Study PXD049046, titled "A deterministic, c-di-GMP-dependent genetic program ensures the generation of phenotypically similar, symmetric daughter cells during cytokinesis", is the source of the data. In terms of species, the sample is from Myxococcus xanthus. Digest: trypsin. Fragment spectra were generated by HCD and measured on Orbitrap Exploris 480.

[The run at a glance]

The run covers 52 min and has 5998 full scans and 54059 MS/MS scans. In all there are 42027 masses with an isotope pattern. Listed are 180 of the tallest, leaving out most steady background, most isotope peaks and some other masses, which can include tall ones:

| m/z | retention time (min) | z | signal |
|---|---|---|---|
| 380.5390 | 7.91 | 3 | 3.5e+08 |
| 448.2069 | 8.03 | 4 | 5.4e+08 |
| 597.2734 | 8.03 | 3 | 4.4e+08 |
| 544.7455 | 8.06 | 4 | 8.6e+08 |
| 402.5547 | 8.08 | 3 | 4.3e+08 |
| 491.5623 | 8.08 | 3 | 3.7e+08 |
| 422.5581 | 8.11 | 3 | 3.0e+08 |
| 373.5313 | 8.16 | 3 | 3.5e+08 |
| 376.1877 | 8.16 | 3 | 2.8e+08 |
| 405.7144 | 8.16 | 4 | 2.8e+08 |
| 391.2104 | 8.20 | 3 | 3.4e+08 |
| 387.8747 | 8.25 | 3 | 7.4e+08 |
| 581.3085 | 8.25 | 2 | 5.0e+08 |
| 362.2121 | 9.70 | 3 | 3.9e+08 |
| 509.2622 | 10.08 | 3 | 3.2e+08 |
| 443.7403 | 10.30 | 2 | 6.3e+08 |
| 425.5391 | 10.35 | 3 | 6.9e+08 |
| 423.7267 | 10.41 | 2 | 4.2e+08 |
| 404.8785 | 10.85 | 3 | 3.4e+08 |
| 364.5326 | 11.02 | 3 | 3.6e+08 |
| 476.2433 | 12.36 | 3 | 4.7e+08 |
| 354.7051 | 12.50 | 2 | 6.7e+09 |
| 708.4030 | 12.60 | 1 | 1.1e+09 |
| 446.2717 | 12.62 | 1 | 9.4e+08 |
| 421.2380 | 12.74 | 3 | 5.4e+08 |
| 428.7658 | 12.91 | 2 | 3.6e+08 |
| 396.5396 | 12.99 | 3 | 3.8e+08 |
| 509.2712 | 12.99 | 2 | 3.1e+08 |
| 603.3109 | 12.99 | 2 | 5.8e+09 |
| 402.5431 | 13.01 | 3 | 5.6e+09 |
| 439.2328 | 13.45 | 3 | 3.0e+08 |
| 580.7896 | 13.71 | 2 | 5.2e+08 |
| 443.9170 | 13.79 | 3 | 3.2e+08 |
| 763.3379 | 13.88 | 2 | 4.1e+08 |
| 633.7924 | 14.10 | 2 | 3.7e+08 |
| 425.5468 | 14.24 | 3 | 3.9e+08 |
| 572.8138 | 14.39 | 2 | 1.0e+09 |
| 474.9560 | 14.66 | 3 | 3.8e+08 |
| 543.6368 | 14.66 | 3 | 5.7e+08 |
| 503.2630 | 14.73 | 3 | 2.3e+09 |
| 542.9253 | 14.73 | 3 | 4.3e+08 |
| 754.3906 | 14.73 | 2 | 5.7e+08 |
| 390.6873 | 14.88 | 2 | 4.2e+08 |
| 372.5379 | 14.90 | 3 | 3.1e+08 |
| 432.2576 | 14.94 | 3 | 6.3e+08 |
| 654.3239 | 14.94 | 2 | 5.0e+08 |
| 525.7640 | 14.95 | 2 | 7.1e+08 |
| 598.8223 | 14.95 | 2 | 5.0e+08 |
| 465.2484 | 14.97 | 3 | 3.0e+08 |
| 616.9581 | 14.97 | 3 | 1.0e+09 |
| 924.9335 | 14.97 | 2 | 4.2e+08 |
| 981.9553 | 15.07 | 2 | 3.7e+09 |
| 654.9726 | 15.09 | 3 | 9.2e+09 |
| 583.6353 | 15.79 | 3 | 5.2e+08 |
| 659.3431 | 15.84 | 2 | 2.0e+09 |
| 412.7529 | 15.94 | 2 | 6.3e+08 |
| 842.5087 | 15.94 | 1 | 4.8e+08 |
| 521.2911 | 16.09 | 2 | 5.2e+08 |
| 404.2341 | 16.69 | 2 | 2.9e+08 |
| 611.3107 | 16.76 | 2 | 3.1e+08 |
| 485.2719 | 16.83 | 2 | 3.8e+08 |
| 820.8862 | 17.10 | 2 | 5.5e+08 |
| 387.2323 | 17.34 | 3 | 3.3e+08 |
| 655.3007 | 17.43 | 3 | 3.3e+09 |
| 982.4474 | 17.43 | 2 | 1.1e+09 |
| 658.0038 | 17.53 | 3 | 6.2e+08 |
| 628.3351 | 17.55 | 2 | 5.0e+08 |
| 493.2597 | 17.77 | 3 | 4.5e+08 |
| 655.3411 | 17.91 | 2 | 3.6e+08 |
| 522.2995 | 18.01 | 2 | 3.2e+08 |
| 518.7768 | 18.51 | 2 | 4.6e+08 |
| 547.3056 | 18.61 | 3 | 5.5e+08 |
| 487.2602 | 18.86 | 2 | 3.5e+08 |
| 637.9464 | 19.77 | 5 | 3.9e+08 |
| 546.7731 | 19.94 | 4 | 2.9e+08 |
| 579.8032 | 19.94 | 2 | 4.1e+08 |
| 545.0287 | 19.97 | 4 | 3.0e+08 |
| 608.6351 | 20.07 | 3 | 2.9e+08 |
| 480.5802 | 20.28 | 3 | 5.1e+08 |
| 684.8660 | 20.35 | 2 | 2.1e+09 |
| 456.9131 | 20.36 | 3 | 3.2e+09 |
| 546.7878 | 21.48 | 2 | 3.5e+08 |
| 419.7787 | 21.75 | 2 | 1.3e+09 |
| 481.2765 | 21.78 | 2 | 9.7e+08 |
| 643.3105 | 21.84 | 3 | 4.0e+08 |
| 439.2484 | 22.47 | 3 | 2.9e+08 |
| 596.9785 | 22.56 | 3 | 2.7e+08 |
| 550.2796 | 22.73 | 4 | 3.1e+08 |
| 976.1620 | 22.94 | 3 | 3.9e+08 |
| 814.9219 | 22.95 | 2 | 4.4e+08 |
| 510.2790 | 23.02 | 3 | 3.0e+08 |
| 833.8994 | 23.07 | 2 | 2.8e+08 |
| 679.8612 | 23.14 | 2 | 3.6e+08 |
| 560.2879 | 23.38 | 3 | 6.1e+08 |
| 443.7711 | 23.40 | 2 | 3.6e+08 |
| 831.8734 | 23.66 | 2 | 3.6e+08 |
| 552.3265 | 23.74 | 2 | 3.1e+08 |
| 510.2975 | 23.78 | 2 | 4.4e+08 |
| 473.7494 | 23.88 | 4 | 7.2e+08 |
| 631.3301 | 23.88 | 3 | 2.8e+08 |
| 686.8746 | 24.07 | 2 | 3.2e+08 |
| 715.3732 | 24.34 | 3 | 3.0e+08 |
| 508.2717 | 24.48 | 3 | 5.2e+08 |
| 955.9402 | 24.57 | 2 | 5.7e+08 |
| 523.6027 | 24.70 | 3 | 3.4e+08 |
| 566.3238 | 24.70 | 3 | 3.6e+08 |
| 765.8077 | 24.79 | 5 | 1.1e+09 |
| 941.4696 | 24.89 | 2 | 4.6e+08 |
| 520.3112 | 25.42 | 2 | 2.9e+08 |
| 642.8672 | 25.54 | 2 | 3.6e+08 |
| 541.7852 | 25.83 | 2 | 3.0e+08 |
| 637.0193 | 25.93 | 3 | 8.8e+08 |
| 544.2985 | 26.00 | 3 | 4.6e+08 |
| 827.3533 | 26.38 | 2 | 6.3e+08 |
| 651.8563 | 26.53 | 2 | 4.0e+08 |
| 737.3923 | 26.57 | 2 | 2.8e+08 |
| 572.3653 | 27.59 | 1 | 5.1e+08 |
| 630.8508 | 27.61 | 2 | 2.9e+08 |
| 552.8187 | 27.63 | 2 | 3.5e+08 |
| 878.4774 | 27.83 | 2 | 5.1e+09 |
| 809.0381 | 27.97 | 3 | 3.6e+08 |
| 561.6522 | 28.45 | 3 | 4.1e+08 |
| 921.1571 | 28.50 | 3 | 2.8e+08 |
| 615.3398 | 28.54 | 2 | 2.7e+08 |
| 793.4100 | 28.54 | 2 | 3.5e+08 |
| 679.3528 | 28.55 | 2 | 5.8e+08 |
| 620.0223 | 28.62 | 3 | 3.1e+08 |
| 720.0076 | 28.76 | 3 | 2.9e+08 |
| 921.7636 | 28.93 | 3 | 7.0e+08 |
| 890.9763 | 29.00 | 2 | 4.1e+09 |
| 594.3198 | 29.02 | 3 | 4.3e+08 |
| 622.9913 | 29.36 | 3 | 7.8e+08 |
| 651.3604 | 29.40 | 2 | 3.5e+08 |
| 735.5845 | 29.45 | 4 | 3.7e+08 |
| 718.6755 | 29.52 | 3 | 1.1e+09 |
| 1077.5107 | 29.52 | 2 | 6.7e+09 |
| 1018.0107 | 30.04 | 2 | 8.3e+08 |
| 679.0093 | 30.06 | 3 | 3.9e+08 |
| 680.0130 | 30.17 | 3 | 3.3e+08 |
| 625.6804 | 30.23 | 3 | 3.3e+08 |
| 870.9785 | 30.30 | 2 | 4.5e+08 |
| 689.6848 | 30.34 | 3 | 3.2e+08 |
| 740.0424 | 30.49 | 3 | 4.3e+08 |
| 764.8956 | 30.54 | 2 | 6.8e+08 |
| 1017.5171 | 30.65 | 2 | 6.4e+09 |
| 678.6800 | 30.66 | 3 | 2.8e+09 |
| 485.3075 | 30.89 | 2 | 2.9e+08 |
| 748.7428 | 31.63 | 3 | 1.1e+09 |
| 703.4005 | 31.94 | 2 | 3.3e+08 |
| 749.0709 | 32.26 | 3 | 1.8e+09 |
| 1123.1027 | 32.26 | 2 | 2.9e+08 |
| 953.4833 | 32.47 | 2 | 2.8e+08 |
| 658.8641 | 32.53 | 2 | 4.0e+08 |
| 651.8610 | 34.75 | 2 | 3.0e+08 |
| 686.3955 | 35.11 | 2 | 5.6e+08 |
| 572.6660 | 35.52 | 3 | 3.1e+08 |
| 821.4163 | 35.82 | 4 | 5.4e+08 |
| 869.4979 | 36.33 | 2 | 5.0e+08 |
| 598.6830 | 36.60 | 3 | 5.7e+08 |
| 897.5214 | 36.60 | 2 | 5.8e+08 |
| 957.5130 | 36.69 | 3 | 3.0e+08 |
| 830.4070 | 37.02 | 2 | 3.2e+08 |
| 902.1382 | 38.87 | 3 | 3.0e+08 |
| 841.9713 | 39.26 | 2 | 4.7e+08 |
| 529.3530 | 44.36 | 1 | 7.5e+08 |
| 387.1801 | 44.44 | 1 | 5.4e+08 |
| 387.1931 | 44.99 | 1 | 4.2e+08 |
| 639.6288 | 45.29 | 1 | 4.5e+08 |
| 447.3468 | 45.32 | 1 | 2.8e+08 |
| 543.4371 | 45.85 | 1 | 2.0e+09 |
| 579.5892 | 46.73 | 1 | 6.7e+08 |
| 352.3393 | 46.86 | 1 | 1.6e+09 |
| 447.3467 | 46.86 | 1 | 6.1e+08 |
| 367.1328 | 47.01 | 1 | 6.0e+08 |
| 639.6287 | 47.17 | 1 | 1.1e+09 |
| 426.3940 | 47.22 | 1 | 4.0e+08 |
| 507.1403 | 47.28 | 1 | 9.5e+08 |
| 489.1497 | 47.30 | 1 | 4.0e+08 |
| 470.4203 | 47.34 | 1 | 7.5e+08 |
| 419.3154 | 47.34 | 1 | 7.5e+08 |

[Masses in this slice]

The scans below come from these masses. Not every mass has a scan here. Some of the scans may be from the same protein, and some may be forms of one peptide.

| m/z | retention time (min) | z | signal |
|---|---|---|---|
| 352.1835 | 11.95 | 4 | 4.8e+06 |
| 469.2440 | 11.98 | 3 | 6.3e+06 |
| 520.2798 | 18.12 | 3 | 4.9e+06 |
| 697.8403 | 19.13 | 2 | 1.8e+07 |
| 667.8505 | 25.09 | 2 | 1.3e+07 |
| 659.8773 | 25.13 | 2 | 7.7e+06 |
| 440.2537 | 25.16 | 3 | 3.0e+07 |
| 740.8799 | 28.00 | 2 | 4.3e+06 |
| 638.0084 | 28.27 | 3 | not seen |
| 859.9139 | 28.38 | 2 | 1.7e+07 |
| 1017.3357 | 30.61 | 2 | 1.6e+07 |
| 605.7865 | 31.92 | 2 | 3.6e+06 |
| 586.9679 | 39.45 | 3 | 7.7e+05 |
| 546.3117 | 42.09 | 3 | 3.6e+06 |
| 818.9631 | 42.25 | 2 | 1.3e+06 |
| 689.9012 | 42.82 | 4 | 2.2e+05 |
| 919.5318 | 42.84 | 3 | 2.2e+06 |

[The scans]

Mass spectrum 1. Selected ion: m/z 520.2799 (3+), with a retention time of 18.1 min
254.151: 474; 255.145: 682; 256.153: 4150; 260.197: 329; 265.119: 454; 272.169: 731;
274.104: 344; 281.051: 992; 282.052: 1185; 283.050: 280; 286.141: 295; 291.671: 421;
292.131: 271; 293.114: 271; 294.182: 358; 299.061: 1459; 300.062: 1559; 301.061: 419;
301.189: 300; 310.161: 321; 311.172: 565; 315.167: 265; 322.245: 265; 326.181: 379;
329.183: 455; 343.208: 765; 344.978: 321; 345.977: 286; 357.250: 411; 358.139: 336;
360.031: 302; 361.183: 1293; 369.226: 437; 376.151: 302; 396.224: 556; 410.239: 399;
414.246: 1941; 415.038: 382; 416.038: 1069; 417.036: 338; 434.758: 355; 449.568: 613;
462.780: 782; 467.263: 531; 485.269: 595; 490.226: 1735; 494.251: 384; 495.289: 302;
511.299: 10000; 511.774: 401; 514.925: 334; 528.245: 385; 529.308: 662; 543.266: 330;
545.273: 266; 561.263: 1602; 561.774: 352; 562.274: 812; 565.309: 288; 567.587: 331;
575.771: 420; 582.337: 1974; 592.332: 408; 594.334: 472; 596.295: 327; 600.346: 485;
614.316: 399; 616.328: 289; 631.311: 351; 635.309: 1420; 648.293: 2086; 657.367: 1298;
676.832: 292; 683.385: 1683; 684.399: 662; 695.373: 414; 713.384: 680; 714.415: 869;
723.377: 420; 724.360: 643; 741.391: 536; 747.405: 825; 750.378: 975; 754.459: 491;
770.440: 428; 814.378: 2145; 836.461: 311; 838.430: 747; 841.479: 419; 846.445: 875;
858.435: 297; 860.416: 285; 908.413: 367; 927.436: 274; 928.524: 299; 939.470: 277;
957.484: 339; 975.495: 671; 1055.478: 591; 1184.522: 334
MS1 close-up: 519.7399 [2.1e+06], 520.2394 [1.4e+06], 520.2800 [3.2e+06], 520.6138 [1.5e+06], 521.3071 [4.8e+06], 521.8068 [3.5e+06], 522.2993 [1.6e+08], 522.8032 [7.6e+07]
Explained peaks: 254.151 b3-H2O; 301.189 a4; 311.172 b4-H2O; 329.183 b4; 410.239 b5-H2O; 600.346 b7; 657.367 b8; 770.440 b9
Peptide call: TLGGVATGLDDEVRR
Match probability: 40%
Other contenders: none
From: histidine kinase (BHS09_34880, A0AAE6G6A9), if the peptide is right
Probably mixed in: IEKDTERDYFMSAEDAR (4+, m/z 519.74): 361.183 y3; 490.226 y4; 561.263 y5; 648.293 y6

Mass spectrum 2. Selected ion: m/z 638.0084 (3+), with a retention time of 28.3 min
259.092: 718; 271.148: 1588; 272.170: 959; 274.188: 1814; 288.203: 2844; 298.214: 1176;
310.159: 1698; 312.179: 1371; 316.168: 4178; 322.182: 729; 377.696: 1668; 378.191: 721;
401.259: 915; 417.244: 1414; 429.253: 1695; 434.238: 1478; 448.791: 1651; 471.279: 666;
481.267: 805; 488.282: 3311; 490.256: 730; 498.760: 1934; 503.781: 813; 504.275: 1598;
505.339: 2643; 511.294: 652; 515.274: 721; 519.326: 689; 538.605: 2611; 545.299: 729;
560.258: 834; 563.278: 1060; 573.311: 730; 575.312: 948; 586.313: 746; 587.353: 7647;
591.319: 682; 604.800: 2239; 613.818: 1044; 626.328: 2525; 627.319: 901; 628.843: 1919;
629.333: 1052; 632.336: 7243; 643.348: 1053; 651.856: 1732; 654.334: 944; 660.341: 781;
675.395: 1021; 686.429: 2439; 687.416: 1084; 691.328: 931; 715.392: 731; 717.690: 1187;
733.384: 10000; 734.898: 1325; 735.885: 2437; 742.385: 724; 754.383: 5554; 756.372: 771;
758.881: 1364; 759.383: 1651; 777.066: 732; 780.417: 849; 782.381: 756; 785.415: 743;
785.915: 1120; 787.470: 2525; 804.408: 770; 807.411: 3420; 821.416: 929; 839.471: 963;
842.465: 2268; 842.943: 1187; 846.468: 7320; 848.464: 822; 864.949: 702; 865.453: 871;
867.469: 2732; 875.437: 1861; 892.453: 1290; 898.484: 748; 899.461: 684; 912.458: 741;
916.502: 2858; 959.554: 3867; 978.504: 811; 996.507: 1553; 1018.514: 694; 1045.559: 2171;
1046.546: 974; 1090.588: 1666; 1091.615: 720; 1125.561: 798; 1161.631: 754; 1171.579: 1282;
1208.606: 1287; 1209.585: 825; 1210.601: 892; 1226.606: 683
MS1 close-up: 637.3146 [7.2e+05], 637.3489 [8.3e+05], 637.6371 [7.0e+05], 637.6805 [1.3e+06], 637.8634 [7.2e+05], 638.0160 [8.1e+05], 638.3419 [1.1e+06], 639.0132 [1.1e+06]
Explained peaks: 377.696 b7(2+); 417.244 y3; 434.238 b8(2+); 488.282 y4; 498.760 b9(2+); 511.294 b5; 563.278 b10(2+); 587.353 y5; 604.800 b11-H2O(2+); 626.328 b6; 632.336 prec-NH3(3+); 654.334 b12-H2O(2+); 686.429 y6; 754.383 b7; 787.470 y7; 821.416 y15-NH3(2+); 839.471 a8; 867.469 b8; 898.484 y8-H2O; 916.502 y8; 978.504 b9-H2O; 996.507 b9; 1045.559 y9; 1125.561 b10; 1208.606 b11-H2O; 1209.585 b11-NH3; 1226.606 b11
Peptide call: RPVSADQLEETVVAIER
Match probability: 99%
Other contenders: none
From: Transcriptional repressor NrdR (nrdR, Q1D346)

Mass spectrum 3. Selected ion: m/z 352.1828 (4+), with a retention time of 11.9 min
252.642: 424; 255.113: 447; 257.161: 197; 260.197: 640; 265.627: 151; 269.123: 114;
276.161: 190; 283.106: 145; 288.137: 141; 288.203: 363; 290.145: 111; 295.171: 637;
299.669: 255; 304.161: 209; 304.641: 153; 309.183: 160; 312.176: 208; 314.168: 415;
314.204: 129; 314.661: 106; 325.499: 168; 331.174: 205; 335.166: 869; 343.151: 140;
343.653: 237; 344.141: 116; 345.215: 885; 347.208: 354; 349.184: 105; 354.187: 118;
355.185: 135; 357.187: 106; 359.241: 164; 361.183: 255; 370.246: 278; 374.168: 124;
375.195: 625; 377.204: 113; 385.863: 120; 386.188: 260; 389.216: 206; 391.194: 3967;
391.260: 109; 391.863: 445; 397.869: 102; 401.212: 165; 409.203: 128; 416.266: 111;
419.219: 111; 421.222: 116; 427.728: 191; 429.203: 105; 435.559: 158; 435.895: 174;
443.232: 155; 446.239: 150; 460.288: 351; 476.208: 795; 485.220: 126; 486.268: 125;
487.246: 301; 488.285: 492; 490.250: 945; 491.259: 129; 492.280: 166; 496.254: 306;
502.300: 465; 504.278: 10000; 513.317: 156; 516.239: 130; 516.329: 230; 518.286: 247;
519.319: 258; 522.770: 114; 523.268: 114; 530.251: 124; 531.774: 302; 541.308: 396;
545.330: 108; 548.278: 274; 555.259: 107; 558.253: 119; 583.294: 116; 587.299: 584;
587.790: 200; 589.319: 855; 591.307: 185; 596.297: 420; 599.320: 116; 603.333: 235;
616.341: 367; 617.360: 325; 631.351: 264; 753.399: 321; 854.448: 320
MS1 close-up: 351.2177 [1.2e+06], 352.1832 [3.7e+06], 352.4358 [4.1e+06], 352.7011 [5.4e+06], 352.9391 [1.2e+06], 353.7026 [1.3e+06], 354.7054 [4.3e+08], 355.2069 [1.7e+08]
Explained peaks: 299.669 y5-H2O(2+); 331.174 y8(3+); 357.187 y3-H2O; 375.195 y3; 377.204 y6(2+); 397.869 y10(3+); 419.219 y7-NH3(2+); 427.728 y7(2+); 435.559 y11(3+); 435.895 y11(3+)+i; 487.246 y8-H2O(2+); 488.285 y4; 496.254 y8(2+); 522.770 y9-H2O(2+); 523.268 y9-NH3(2+); 531.774 y9(2+); 587.299 y10-H2O(2+); 587.790 y10-NH3(2+); 596.297 y10(2+); 599.320 y5-NH3; 616.341 y5; 753.399 y6; 854.448 y7
Peptide call: TLEAHTHQLEAR
Match probability: 90%
Other contenders: none
From: Methyl-accepting chemotaxis protein (MCP) signaling domain (MXAN_3453, Q1D6S3)

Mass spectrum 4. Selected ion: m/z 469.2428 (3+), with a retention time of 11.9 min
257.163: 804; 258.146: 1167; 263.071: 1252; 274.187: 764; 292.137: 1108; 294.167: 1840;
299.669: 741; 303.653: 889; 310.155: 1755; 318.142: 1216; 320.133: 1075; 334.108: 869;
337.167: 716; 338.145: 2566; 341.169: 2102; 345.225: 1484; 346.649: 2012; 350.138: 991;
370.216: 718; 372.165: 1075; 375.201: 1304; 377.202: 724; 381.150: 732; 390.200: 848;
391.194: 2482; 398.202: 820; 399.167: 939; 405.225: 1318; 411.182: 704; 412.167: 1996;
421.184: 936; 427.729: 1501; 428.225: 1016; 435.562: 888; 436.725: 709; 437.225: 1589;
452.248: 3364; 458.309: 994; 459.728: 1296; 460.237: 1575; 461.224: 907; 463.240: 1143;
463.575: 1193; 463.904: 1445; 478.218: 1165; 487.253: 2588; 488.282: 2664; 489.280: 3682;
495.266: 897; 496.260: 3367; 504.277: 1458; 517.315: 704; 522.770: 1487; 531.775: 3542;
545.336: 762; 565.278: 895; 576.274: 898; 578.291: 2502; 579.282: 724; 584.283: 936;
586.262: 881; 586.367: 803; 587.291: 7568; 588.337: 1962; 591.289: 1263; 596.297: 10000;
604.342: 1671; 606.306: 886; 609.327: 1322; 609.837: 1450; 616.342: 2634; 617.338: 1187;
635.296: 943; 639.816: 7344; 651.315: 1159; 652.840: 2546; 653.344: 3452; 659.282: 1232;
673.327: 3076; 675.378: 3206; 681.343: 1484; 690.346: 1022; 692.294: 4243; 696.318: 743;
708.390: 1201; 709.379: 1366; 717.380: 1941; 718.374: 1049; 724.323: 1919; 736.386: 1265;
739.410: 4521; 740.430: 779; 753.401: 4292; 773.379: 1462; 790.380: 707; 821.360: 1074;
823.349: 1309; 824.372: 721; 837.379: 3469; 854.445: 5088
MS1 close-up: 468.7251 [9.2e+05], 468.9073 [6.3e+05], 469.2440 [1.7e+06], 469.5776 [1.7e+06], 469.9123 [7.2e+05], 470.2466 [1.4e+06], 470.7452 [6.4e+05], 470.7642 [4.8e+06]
The same neutral mass as scan 3, at another charge and at about the same time. The peaks in common include that scan's y6, y6(2+), y7, y7(2+), y8(2+), y9(2+), y10(2+) and y11(3+).
Explained peaks: 299.669 y5-H2O(2+); 320.133 EAH-H2O internal; 338.145 EAH internal; 375.201 y3; 377.202 y6(2+); 427.729 y7(2+); 435.562 y11(3+); 459.728 b8(2+); 463.240 prec-H2O(3+); 463.575 prec-NH3(3+); 487.253 y8-H2O(2+); 488.282 y4; 496.260 y8(2+); 522.770 y9-H2O(2+); 531.775 y9(2+); 587.291 y10-H2O(2+); 596.297 y10(2+); 616.342 y5; 652.840 y11(2+); 653.344 y11(2+)+i; 736.386 y6-NH3; 753.401 y6; 790.380 b7; 854.445 y7
Peptide call: TLEAHTHQLEAR
Match probability: 99%
Other contenders: none
From: Methyl-accepting chemotaxis protein (MCP) signaling domain (MXAN_3453, Q1D6S3)
Probably mixed in: VGEM[Oxidation]ISER (2+, m/z 468.73): 391.194 y3; 504.277 y4; 651.315 y5; 837.379 y7

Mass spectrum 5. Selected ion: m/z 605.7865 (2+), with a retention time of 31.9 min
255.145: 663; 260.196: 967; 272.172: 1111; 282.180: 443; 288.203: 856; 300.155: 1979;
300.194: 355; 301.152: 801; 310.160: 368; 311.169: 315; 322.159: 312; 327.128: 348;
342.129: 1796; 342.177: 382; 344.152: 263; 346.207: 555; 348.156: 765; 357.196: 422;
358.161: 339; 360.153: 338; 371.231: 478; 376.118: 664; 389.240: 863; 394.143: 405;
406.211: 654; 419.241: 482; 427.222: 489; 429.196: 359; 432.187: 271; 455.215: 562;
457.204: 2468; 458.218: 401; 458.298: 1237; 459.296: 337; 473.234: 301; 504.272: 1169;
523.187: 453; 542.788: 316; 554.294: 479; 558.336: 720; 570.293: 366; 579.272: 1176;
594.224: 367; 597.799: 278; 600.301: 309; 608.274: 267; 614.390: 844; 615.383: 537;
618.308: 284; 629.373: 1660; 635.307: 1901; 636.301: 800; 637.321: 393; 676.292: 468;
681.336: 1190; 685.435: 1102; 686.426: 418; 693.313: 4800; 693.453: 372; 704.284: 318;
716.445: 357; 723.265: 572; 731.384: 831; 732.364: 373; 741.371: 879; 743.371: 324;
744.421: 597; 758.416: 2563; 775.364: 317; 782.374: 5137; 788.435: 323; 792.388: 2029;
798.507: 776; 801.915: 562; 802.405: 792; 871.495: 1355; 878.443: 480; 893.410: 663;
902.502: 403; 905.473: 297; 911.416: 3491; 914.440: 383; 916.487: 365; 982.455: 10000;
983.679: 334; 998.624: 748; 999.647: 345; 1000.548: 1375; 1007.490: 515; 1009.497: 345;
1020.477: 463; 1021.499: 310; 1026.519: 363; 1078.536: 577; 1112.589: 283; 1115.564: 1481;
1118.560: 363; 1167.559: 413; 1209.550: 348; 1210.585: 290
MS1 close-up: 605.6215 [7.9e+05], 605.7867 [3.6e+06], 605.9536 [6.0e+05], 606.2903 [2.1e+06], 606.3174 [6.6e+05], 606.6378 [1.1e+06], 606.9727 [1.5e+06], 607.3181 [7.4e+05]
Explained peaks: 260.196 y2; 300.155 b3; 348.156 AEF internal; 358.161 DEL internal; 371.231 y3-H2O; 376.118 MDE internal; 389.240 y3; 394.143 FMD internal; 429.196 b4; 523.187 EFMD internal; 635.307 y5; 782.374 y6; 893.410 y7-H2O; 911.416 y7; 982.455 y8
Peptide call: DIAEFMDELK
Match probability: 99%
Other contenders: none
From: Transcriptional repressor NrdR (nrdR, Q1D346)
Probably mixed in: ITNQPPFDLVNC[Carbamidomethyl]FPR (3+, m/z 606.64): 272.172 y2; 419.241 y3; 554.294 b5; 579.272 y4; 693.313 y5; 1026.519 b9; 1167.559 y9

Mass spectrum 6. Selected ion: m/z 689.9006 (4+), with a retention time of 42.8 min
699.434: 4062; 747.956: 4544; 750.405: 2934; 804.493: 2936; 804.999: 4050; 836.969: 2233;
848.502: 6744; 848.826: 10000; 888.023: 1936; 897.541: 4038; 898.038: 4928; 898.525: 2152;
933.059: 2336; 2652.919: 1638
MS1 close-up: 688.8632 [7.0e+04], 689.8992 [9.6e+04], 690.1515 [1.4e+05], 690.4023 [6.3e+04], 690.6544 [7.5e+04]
Explained peaks: 699.434 y7; 747.956 y15(2+); 804.493 y16(2+); 804.999 y16(2+)+i; 848.502 y25(3+); 897.541 y17(2+); 898.038 y17(2+)+i; 933.059 y18(2+)
Peptide call: NVPPAQTALAWLLSRPAVTAPIIGATK
Match probability: 60%
Other contenders: none
From: Oxidoreductase, aldo/keto reductase family (MXAN_4003, Q1D590), if the peptide is right

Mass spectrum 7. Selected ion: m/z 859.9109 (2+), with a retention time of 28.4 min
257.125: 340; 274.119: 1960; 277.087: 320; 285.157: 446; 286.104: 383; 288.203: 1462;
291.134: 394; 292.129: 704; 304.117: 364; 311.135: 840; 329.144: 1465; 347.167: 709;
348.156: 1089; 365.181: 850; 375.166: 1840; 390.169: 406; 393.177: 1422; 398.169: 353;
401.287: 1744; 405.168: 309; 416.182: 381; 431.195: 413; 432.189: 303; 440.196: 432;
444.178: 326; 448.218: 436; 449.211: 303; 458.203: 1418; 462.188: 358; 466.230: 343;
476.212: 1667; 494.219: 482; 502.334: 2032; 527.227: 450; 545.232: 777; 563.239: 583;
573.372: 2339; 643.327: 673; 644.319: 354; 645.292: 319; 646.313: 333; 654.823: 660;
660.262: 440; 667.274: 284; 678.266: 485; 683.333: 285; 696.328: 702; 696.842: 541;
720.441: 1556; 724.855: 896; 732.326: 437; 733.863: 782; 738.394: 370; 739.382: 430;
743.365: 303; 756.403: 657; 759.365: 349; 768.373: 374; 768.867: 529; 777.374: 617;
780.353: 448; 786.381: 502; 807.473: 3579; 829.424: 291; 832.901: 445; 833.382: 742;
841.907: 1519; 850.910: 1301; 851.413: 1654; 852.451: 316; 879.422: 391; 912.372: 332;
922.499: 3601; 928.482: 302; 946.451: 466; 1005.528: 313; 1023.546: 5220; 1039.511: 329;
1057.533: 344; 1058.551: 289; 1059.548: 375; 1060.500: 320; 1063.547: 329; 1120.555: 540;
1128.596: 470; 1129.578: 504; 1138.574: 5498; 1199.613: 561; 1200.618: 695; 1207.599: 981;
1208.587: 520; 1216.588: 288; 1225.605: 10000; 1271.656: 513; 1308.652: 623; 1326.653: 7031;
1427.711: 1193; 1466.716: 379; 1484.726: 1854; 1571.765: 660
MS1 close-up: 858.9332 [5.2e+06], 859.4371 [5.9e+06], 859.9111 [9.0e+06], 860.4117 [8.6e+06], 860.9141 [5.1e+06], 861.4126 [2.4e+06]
Explained peaks: 274.119 b3-H2O; 288.203 y2; 292.129 b3; 365.181 a4; 375.166 b4-H2O; 393.177 b4; 401.287 y3; 476.212 b5-H2O; 502.334 y4; 573.372 y5; 654.823 y12-H2O(2+); 678.266 b7-H2O; 720.441 y6; 733.863 y14-H2O(2+); 777.374 y15-H2O(2+); 786.381 y15(2+); 807.473 y7; 850.910 prec-H2O(2+); 851.413 prec-H2O(2+)+i; 922.499 y8; 1005.528 y9-H2O; 1023.546 y9; 1120.555 y10-H2O; 1138.574 y10; 1207.599 y11-H2O; 1208.587 y11-NH3; 1225.605 y11; 1308.652 y12-H2O; 1326.653 y12; 1427.711 y13; 1466.716 y14-H2O; 1484.726 y14; 1571.765 y15
Peptide call: FSGTTSDTDSFATLLR
Match probability: 99%
Other contenders: none
From: Long-chain-fatty-acid--CoA ligase (MXAN_2536, Q1D9B8)

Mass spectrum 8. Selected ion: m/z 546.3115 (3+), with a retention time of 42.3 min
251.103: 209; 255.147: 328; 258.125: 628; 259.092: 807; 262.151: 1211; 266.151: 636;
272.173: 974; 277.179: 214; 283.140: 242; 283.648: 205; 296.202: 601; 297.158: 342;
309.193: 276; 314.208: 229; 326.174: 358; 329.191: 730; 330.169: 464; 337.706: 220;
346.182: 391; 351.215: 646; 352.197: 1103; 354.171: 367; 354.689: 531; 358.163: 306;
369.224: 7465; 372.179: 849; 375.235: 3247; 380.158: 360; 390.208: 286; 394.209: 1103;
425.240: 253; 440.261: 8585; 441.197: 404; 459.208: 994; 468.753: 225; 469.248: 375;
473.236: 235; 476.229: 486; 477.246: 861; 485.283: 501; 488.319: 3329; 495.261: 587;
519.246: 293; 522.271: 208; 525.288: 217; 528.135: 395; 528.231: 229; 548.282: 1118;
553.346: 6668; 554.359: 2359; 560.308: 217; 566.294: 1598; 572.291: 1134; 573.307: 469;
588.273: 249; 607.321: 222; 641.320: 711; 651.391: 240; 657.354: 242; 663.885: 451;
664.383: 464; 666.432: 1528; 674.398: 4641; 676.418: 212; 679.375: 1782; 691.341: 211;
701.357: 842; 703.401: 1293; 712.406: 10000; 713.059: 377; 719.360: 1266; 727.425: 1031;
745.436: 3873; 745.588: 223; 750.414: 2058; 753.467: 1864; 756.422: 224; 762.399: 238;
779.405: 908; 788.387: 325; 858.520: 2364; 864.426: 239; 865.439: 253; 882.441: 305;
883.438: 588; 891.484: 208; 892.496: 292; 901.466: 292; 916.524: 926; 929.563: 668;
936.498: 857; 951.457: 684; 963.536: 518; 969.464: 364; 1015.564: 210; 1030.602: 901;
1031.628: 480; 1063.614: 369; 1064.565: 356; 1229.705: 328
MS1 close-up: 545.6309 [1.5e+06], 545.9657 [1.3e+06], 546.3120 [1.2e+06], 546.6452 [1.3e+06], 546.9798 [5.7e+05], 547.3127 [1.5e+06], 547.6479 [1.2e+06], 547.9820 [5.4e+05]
Explained peaks: 262.151 y2; 266.151 PPA internal; 297.158 PAQ internal; 314.208 LLS internal; 329.191 y5-NH3(2+); 337.706 y5(2+); 375.235 y3; 394.209 PPAQ internal; 488.319 y4; 566.294 PPAQTA internal; 607.321 b6; 663.885 y12(2+); 664.383 y12(2+)+i; 674.398 y5; 691.341 b7-NH3; 703.401 y13-H2O(2+); 712.406 y13(2+); 727.425 y6-H2O; 745.436 y6; 779.405 b8; 858.520 y7; 892.496 b9; 929.563 y8; 963.536 b10; 1030.602 y9; 1229.705 y11
Peptide call: NVPPAQTALAWLLSR
Match probability: 99%
Other contenders: none
From: Oxidoreductase, aldo/keto reductase family (MXAN_4003, Q1D590)

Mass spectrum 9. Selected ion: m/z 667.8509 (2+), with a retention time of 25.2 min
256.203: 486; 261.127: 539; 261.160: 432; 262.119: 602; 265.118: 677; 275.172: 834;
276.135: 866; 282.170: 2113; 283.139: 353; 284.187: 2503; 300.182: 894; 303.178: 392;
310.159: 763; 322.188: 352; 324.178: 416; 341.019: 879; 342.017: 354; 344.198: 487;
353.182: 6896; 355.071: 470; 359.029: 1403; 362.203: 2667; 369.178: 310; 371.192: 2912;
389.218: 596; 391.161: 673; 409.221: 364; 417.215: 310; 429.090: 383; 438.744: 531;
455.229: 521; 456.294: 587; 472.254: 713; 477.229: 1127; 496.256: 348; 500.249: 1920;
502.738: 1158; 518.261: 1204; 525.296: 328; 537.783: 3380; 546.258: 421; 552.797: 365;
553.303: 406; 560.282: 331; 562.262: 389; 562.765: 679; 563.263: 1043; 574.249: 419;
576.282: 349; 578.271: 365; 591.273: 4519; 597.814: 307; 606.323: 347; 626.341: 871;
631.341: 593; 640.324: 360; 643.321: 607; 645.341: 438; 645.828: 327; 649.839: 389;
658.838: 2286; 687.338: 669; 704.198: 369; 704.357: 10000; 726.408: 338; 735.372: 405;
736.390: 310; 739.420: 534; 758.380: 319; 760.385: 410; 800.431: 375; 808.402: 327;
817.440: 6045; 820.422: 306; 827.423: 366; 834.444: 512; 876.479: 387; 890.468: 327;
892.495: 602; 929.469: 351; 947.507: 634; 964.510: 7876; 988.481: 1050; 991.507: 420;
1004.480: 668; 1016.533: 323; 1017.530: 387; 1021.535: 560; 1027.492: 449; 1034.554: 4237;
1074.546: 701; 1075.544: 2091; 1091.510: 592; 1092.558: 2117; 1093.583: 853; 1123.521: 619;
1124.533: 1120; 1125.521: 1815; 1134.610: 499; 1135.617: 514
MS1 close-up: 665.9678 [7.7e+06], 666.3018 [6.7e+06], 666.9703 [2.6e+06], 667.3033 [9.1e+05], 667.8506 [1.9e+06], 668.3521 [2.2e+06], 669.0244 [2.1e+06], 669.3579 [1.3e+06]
Explained peaks: 261.160 FI internal; 275.172 y3; 276.135 QF internal; 353.182 b3-H2O; 362.203 y4; 371.192 b3; 389.218 LQF internal; 409.221 y8(2+); 477.229 y5; 500.249 b4-H2O; 518.261 b4; 537.783 y10-H2O(2+); 574.249 y6-NH3; 591.273 y6; 631.341 b5; 704.357 y7; 817.440 y8; 964.510 y9; 1075.544 y10-NH3; 1092.558 y10
Peptide call: ELQFILNDSGAK
Match probability: 99%
Other contenders: none
From: Long-chain-fatty-acid--CoA ligase (MXAN_2536, Q1D9B8)

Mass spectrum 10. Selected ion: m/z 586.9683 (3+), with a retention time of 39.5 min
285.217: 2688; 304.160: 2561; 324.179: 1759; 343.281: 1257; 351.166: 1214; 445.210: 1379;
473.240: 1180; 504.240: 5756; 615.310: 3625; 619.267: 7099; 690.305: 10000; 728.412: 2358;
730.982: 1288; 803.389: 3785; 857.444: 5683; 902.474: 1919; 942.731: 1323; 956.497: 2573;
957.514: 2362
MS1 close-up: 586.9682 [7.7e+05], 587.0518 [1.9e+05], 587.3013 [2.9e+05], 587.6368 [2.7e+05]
Explained peaks: 304.160 y2; 445.210 PAFE internal; 504.240 y4; 615.310 b6; 619.267 y5; 690.305 y6; 728.412 b7; 803.389 y7; 857.444 b8; 902.474 y8; 956.497 b9
Peptide call: APAFEVIEVLADAEER
Match probability: 99%
Other contenders: none
From: Uncharacterized protein (HNV28_28610, A0A4Y6CBH1)

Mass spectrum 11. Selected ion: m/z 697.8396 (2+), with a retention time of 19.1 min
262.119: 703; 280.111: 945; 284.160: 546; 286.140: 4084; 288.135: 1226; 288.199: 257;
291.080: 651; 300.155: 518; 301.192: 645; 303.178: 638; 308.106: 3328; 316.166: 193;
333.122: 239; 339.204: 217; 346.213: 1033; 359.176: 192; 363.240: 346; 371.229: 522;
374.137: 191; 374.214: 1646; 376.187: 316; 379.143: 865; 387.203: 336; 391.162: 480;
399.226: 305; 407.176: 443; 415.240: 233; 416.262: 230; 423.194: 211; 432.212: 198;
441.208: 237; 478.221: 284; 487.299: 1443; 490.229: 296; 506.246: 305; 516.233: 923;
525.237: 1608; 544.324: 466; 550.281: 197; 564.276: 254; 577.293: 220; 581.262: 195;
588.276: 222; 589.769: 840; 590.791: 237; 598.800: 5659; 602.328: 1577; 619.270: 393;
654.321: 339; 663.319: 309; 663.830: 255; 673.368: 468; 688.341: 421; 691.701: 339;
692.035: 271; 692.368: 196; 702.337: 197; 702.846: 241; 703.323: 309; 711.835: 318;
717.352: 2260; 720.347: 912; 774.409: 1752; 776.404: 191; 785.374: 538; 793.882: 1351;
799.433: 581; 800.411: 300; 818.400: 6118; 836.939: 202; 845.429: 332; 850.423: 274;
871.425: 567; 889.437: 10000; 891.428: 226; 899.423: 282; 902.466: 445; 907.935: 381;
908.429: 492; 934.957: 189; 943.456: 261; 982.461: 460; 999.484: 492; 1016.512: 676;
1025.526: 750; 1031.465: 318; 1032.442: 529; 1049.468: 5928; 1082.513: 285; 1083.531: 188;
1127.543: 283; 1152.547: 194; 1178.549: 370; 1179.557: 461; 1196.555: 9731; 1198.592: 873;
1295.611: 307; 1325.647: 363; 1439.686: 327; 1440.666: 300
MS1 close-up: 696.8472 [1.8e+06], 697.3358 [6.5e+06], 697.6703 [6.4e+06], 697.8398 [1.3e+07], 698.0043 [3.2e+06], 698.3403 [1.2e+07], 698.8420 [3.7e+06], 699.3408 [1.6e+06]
Explained peaks: 280.111 FC[Carbamidomethyl]-CO internal; 300.155 DIA internal; 303.178 y2; 308.106 FC[Carbamidomethyl] internal; 333.122 C[Carbamidomethyl]AT internal; 346.213 b3; 359.176 y6(2+); 374.214 y3; 379.143 FC[Carbamidomethyl]A internal; 407.176 VFC[Carbamidomethyl] internal; 487.299 y4; 506.246 b4; 516.233 y9-H2O(2+); 525.237 y9(2+); 589.769 y10-H2O(2+); 602.328 y5; 717.352 y6; 818.400 y7; 871.425 y8-H2O; 889.437 y8; 1031.465 y9-H2O; 1032.442 y9-NH3; 1049.468 y9; 1295.611 y11
Peptide call: VVFC[Carbamidomethyl]ATDDIAQR
Match probability: 99%
Other contenders: none
From: Long-chain-fatty-acid--CoA ligase (MXAN_2536, Q1D9B8)

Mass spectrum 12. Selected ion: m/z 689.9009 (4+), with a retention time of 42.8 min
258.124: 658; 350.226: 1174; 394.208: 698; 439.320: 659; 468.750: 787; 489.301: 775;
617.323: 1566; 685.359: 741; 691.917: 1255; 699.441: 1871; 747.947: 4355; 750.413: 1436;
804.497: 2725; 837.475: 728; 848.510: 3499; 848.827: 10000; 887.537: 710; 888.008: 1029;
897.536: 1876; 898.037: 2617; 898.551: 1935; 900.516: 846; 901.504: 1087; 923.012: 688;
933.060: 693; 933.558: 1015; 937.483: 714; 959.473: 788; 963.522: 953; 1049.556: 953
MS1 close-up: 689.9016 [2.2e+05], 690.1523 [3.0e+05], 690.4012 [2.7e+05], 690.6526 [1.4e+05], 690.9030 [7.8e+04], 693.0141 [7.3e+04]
Explained peaks: 350.226 y7(2+); 394.208 PPAQ internal; 489.301 y5; 699.441 y7; 747.947 y15(2+); 804.497 y16(2+); 848.510 y25(3+); 897.536 y17(2+); 898.037 y17(2+)+i; 933.060 y18(2+); 933.558 y18(2+)+i; 963.522 b10
Peptide call: NVPPAQTALAWLLSRPAVTAPIIGATK
Match probability: 90%
Other contenders: none
From: Oxidoreductase, aldo/keto reductase family (MXAN_4003, Q1D590)

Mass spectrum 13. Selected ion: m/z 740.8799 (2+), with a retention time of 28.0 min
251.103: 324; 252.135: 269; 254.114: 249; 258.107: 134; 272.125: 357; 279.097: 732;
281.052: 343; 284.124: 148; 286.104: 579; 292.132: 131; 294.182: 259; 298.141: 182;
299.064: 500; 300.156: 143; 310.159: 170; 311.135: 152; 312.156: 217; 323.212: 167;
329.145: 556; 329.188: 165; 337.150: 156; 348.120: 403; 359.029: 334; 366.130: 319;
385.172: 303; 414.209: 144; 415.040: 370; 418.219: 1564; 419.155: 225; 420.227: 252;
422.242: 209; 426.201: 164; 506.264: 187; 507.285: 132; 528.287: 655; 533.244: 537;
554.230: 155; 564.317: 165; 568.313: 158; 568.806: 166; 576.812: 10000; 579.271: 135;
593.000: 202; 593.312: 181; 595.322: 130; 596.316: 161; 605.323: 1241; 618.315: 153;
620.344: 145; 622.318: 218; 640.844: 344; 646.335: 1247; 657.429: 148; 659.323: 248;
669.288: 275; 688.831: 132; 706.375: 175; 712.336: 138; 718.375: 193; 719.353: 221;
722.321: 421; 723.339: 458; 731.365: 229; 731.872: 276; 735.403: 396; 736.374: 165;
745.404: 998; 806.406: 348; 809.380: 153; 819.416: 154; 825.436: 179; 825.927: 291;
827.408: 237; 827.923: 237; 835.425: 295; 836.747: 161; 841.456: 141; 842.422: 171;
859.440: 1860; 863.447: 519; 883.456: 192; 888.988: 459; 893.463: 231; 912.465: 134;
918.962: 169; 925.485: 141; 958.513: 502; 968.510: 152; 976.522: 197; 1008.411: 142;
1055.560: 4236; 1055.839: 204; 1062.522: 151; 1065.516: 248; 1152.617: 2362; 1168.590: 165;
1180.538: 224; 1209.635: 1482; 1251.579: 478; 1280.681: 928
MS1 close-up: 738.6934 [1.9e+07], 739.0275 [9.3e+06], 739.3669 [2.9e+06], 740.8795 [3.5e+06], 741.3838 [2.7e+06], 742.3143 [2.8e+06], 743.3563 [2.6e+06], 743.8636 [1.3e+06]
Explained peaks: 252.135 GPP internal; 254.114 b3-H2O; 258.107 EAG internal; 272.125 b3; 294.182 PPV internal; 311.135 b4-H2O; 329.145 b4; 418.219 y3; 426.201 b5; 528.287 y9(2+); 533.244 y4; 576.812 y10(2+); 596.316 y11-H2O(2+); 605.323 y11(2+); 622.318 b7; 640.844 y12(2+); 646.335 y5; 731.872 prec-H2O(2+); 736.374 b8; 745.404 y6; 835.425 b9; 842.422 y7-NH3; 859.440 y7; 958.513 y8; 1055.560 y9; 1152.617 y10; 1209.635 y11; 1280.681 y12
Peptide call: AEAGPPVNVLDGWR
Match probability: 99%
Other contenders: none
From: Methyl-accepting chemotaxis protein (MCP) signaling domain (MXAN_3453, Q1D6S3)

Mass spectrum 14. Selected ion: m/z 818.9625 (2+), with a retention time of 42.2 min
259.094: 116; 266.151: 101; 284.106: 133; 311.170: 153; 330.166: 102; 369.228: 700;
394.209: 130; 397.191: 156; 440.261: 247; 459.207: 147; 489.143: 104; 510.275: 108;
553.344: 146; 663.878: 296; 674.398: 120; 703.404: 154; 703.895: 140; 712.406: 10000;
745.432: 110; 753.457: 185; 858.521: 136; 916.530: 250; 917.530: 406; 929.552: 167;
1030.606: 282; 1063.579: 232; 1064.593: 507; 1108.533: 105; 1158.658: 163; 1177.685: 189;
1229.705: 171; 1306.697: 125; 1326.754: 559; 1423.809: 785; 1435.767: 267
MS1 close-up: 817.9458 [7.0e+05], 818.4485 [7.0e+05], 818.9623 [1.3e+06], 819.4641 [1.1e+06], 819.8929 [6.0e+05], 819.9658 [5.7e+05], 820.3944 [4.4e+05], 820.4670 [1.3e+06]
The same neutral mass as scan 8, at another charge and at about the same time. Shared peaks include that scan's y5, y6, y7, y8, y9, y11, y12(2+) and y13(2+).
Explained peaks: 266.151 PPA internal; 311.170 b3; 394.209 PPAQ internal; 663.878 y12(2+); 674.398 y5; 703.404 y13-H2O(2+); 703.895 y13-NH3(2+); 712.406 y13(2+); 745.432 y6; 858.521 y7; 929.552 y8; 1030.606 y9; 1158.658 y10; 1229.705 y11; 1326.754 y12; 1423.809 y13
Peptide call: NVPPAQTALAWLLSR
Match probability: 99%
Other contenders: none
From: Oxidoreductase, aldo/keto reductase family (MXAN_4003, Q1D590)

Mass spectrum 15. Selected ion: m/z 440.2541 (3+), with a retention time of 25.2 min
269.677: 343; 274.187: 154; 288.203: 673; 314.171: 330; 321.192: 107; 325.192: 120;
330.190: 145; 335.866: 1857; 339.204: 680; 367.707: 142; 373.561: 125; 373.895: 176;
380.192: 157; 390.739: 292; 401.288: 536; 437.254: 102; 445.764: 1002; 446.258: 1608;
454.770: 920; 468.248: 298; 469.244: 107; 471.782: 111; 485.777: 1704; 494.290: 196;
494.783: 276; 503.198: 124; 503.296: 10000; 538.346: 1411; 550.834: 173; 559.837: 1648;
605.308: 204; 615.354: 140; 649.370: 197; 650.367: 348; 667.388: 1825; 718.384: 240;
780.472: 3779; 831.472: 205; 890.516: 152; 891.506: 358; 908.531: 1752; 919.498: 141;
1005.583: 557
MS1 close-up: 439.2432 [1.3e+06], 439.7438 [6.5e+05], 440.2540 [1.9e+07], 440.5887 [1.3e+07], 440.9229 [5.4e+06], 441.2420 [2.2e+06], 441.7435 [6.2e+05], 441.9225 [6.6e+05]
Explained peaks: 269.677 y4(2+); 288.203 y2; 314.171 b3; 325.192 y5-H2O(2+); 335.866 y8(3+); 339.204 LPQ internal; 373.561 y9(3+); 380.192 LEH internal; 390.739 y6(2+); 401.288 y3; 445.764 y7-H2O(2+); 446.258 y7-NH3(2+); 454.770 y7(2+); 468.248 ELPQ internal; 494.290 y8-H2O(2+); 494.783 y8-NH3(2+); 503.296 y8(2+); 538.346 y4; 550.834 y9-H2O(2+); 559.837 y9(2+); 605.308 PQLEH internal; 615.354 y10-H2O(2+); 650.367 y5-NH3; 667.388 y5; 718.384 PQLEHI internal; 780.472 y6; 890.516 y7-H2O; 891.506 y7-NH3; 908.531 y7; 1005.583 y8
Peptide call: AELPQLEHIIR
Match probability: 99%
Other contenders: none
From: Long-chain-fatty-acid--CoA ligase (MXAN_2536, Q1D9B8)

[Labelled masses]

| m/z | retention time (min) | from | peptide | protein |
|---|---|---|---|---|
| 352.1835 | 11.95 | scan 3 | TLEAHTHQLEAR | Methyl-accepting chemotaxis protein (MCP) signaling domain (Q1D6S3) |
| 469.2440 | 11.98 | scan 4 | TLEAHTHQLEAR | Methyl-accepting chemotaxis protein (MCP) signaling domain (Q1D6S3) |
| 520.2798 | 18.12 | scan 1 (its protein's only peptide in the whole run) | TLGGVATGLDDEVRR (only a guess) | histidine kinase (A0AAE6G6A9), if the peptide is right (rests on one peptide) |
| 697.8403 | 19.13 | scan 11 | VVFC[Carbamidomethyl]ATDDIAQR | Long-chain-fatty-acid--CoA ligase (Q1D9B8) |
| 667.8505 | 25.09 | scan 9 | ELQFILNDSGAK | Long-chain-fatty-acid--CoA ligase (Q1D9B8) |
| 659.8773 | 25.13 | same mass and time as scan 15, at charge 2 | AELPQLEHIIR | Long-chain-fatty-acid--CoA ligase (Q1D9B8) |
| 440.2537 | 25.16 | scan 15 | AELPQLEHIIR | Long-chain-fatty-acid--CoA ligase (Q1D9B8) |
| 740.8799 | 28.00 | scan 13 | AEAGPPVNVLDGWR | Methyl-accepting chemotaxis protein (MCP) signaling domain (Q1D6S3) |
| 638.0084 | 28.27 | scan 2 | RPVSADQLEETVVAIER | nrdR |
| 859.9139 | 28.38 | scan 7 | FSGTTSDTDSFATLLR | Long-chain-fatty-acid--CoA ligase (Q1D9B8) |
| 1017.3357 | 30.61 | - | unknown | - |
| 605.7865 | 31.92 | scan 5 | DIAEFMDELK | nrdR |
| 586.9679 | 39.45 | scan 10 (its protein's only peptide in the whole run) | APAFEVIEVLADAEER | Uncharacterized protein (A0A4Y6CBH1) (rests on one peptide) |
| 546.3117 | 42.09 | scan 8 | NVPPAQTALAWLLSR | Oxidoreductase, aldo/keto reductase family (Q1D590) |
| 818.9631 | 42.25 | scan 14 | NVPPAQTALAWLLSR | Oxidoreductase, aldo/keto reductase family (Q1D590) |
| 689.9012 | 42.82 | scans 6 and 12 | NVPPAQTALAWLLSRPAVTAPIIGATK | Oxidoreductase, aldo/keto reductase family (Q1D590) |
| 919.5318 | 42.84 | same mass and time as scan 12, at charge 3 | NVPPAQTALAWLLSRPAVTAPIIGATK | Oxidoreductase, aldo/keto reductase family (Q1D590) |

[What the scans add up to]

- Scans 2 and 5: 2 peptides of Transcriptional repressor NrdR (nrdR, Q1D346). These scans cover residues 77-93 and 136-145 of its 168 residues.
- Scans 3, 4 and 13: 2 peptides of Methyl-accepting chemotaxis protein (MCP) signaling domain (MXAN_3453, Q1D6S3). These scans cover residues 61-74 and 426-437 of its 737 residues.
- Scans 7, 9, 11 and 15: 4 peptides of Long-chain-fatty-acid--CoA ligase (MXAN_2536, Q1D9B8). These scans cover residues 99-122 and 128-154 of its 604 residues.
- Scans 8, 12 and 14: 2 peptides of Oxidoreductase, aldo/keto reductase family (MXAN_4003, Q1D590). These scans cover residues 265-291 of its 326 residues. Scan 6 may belong here too.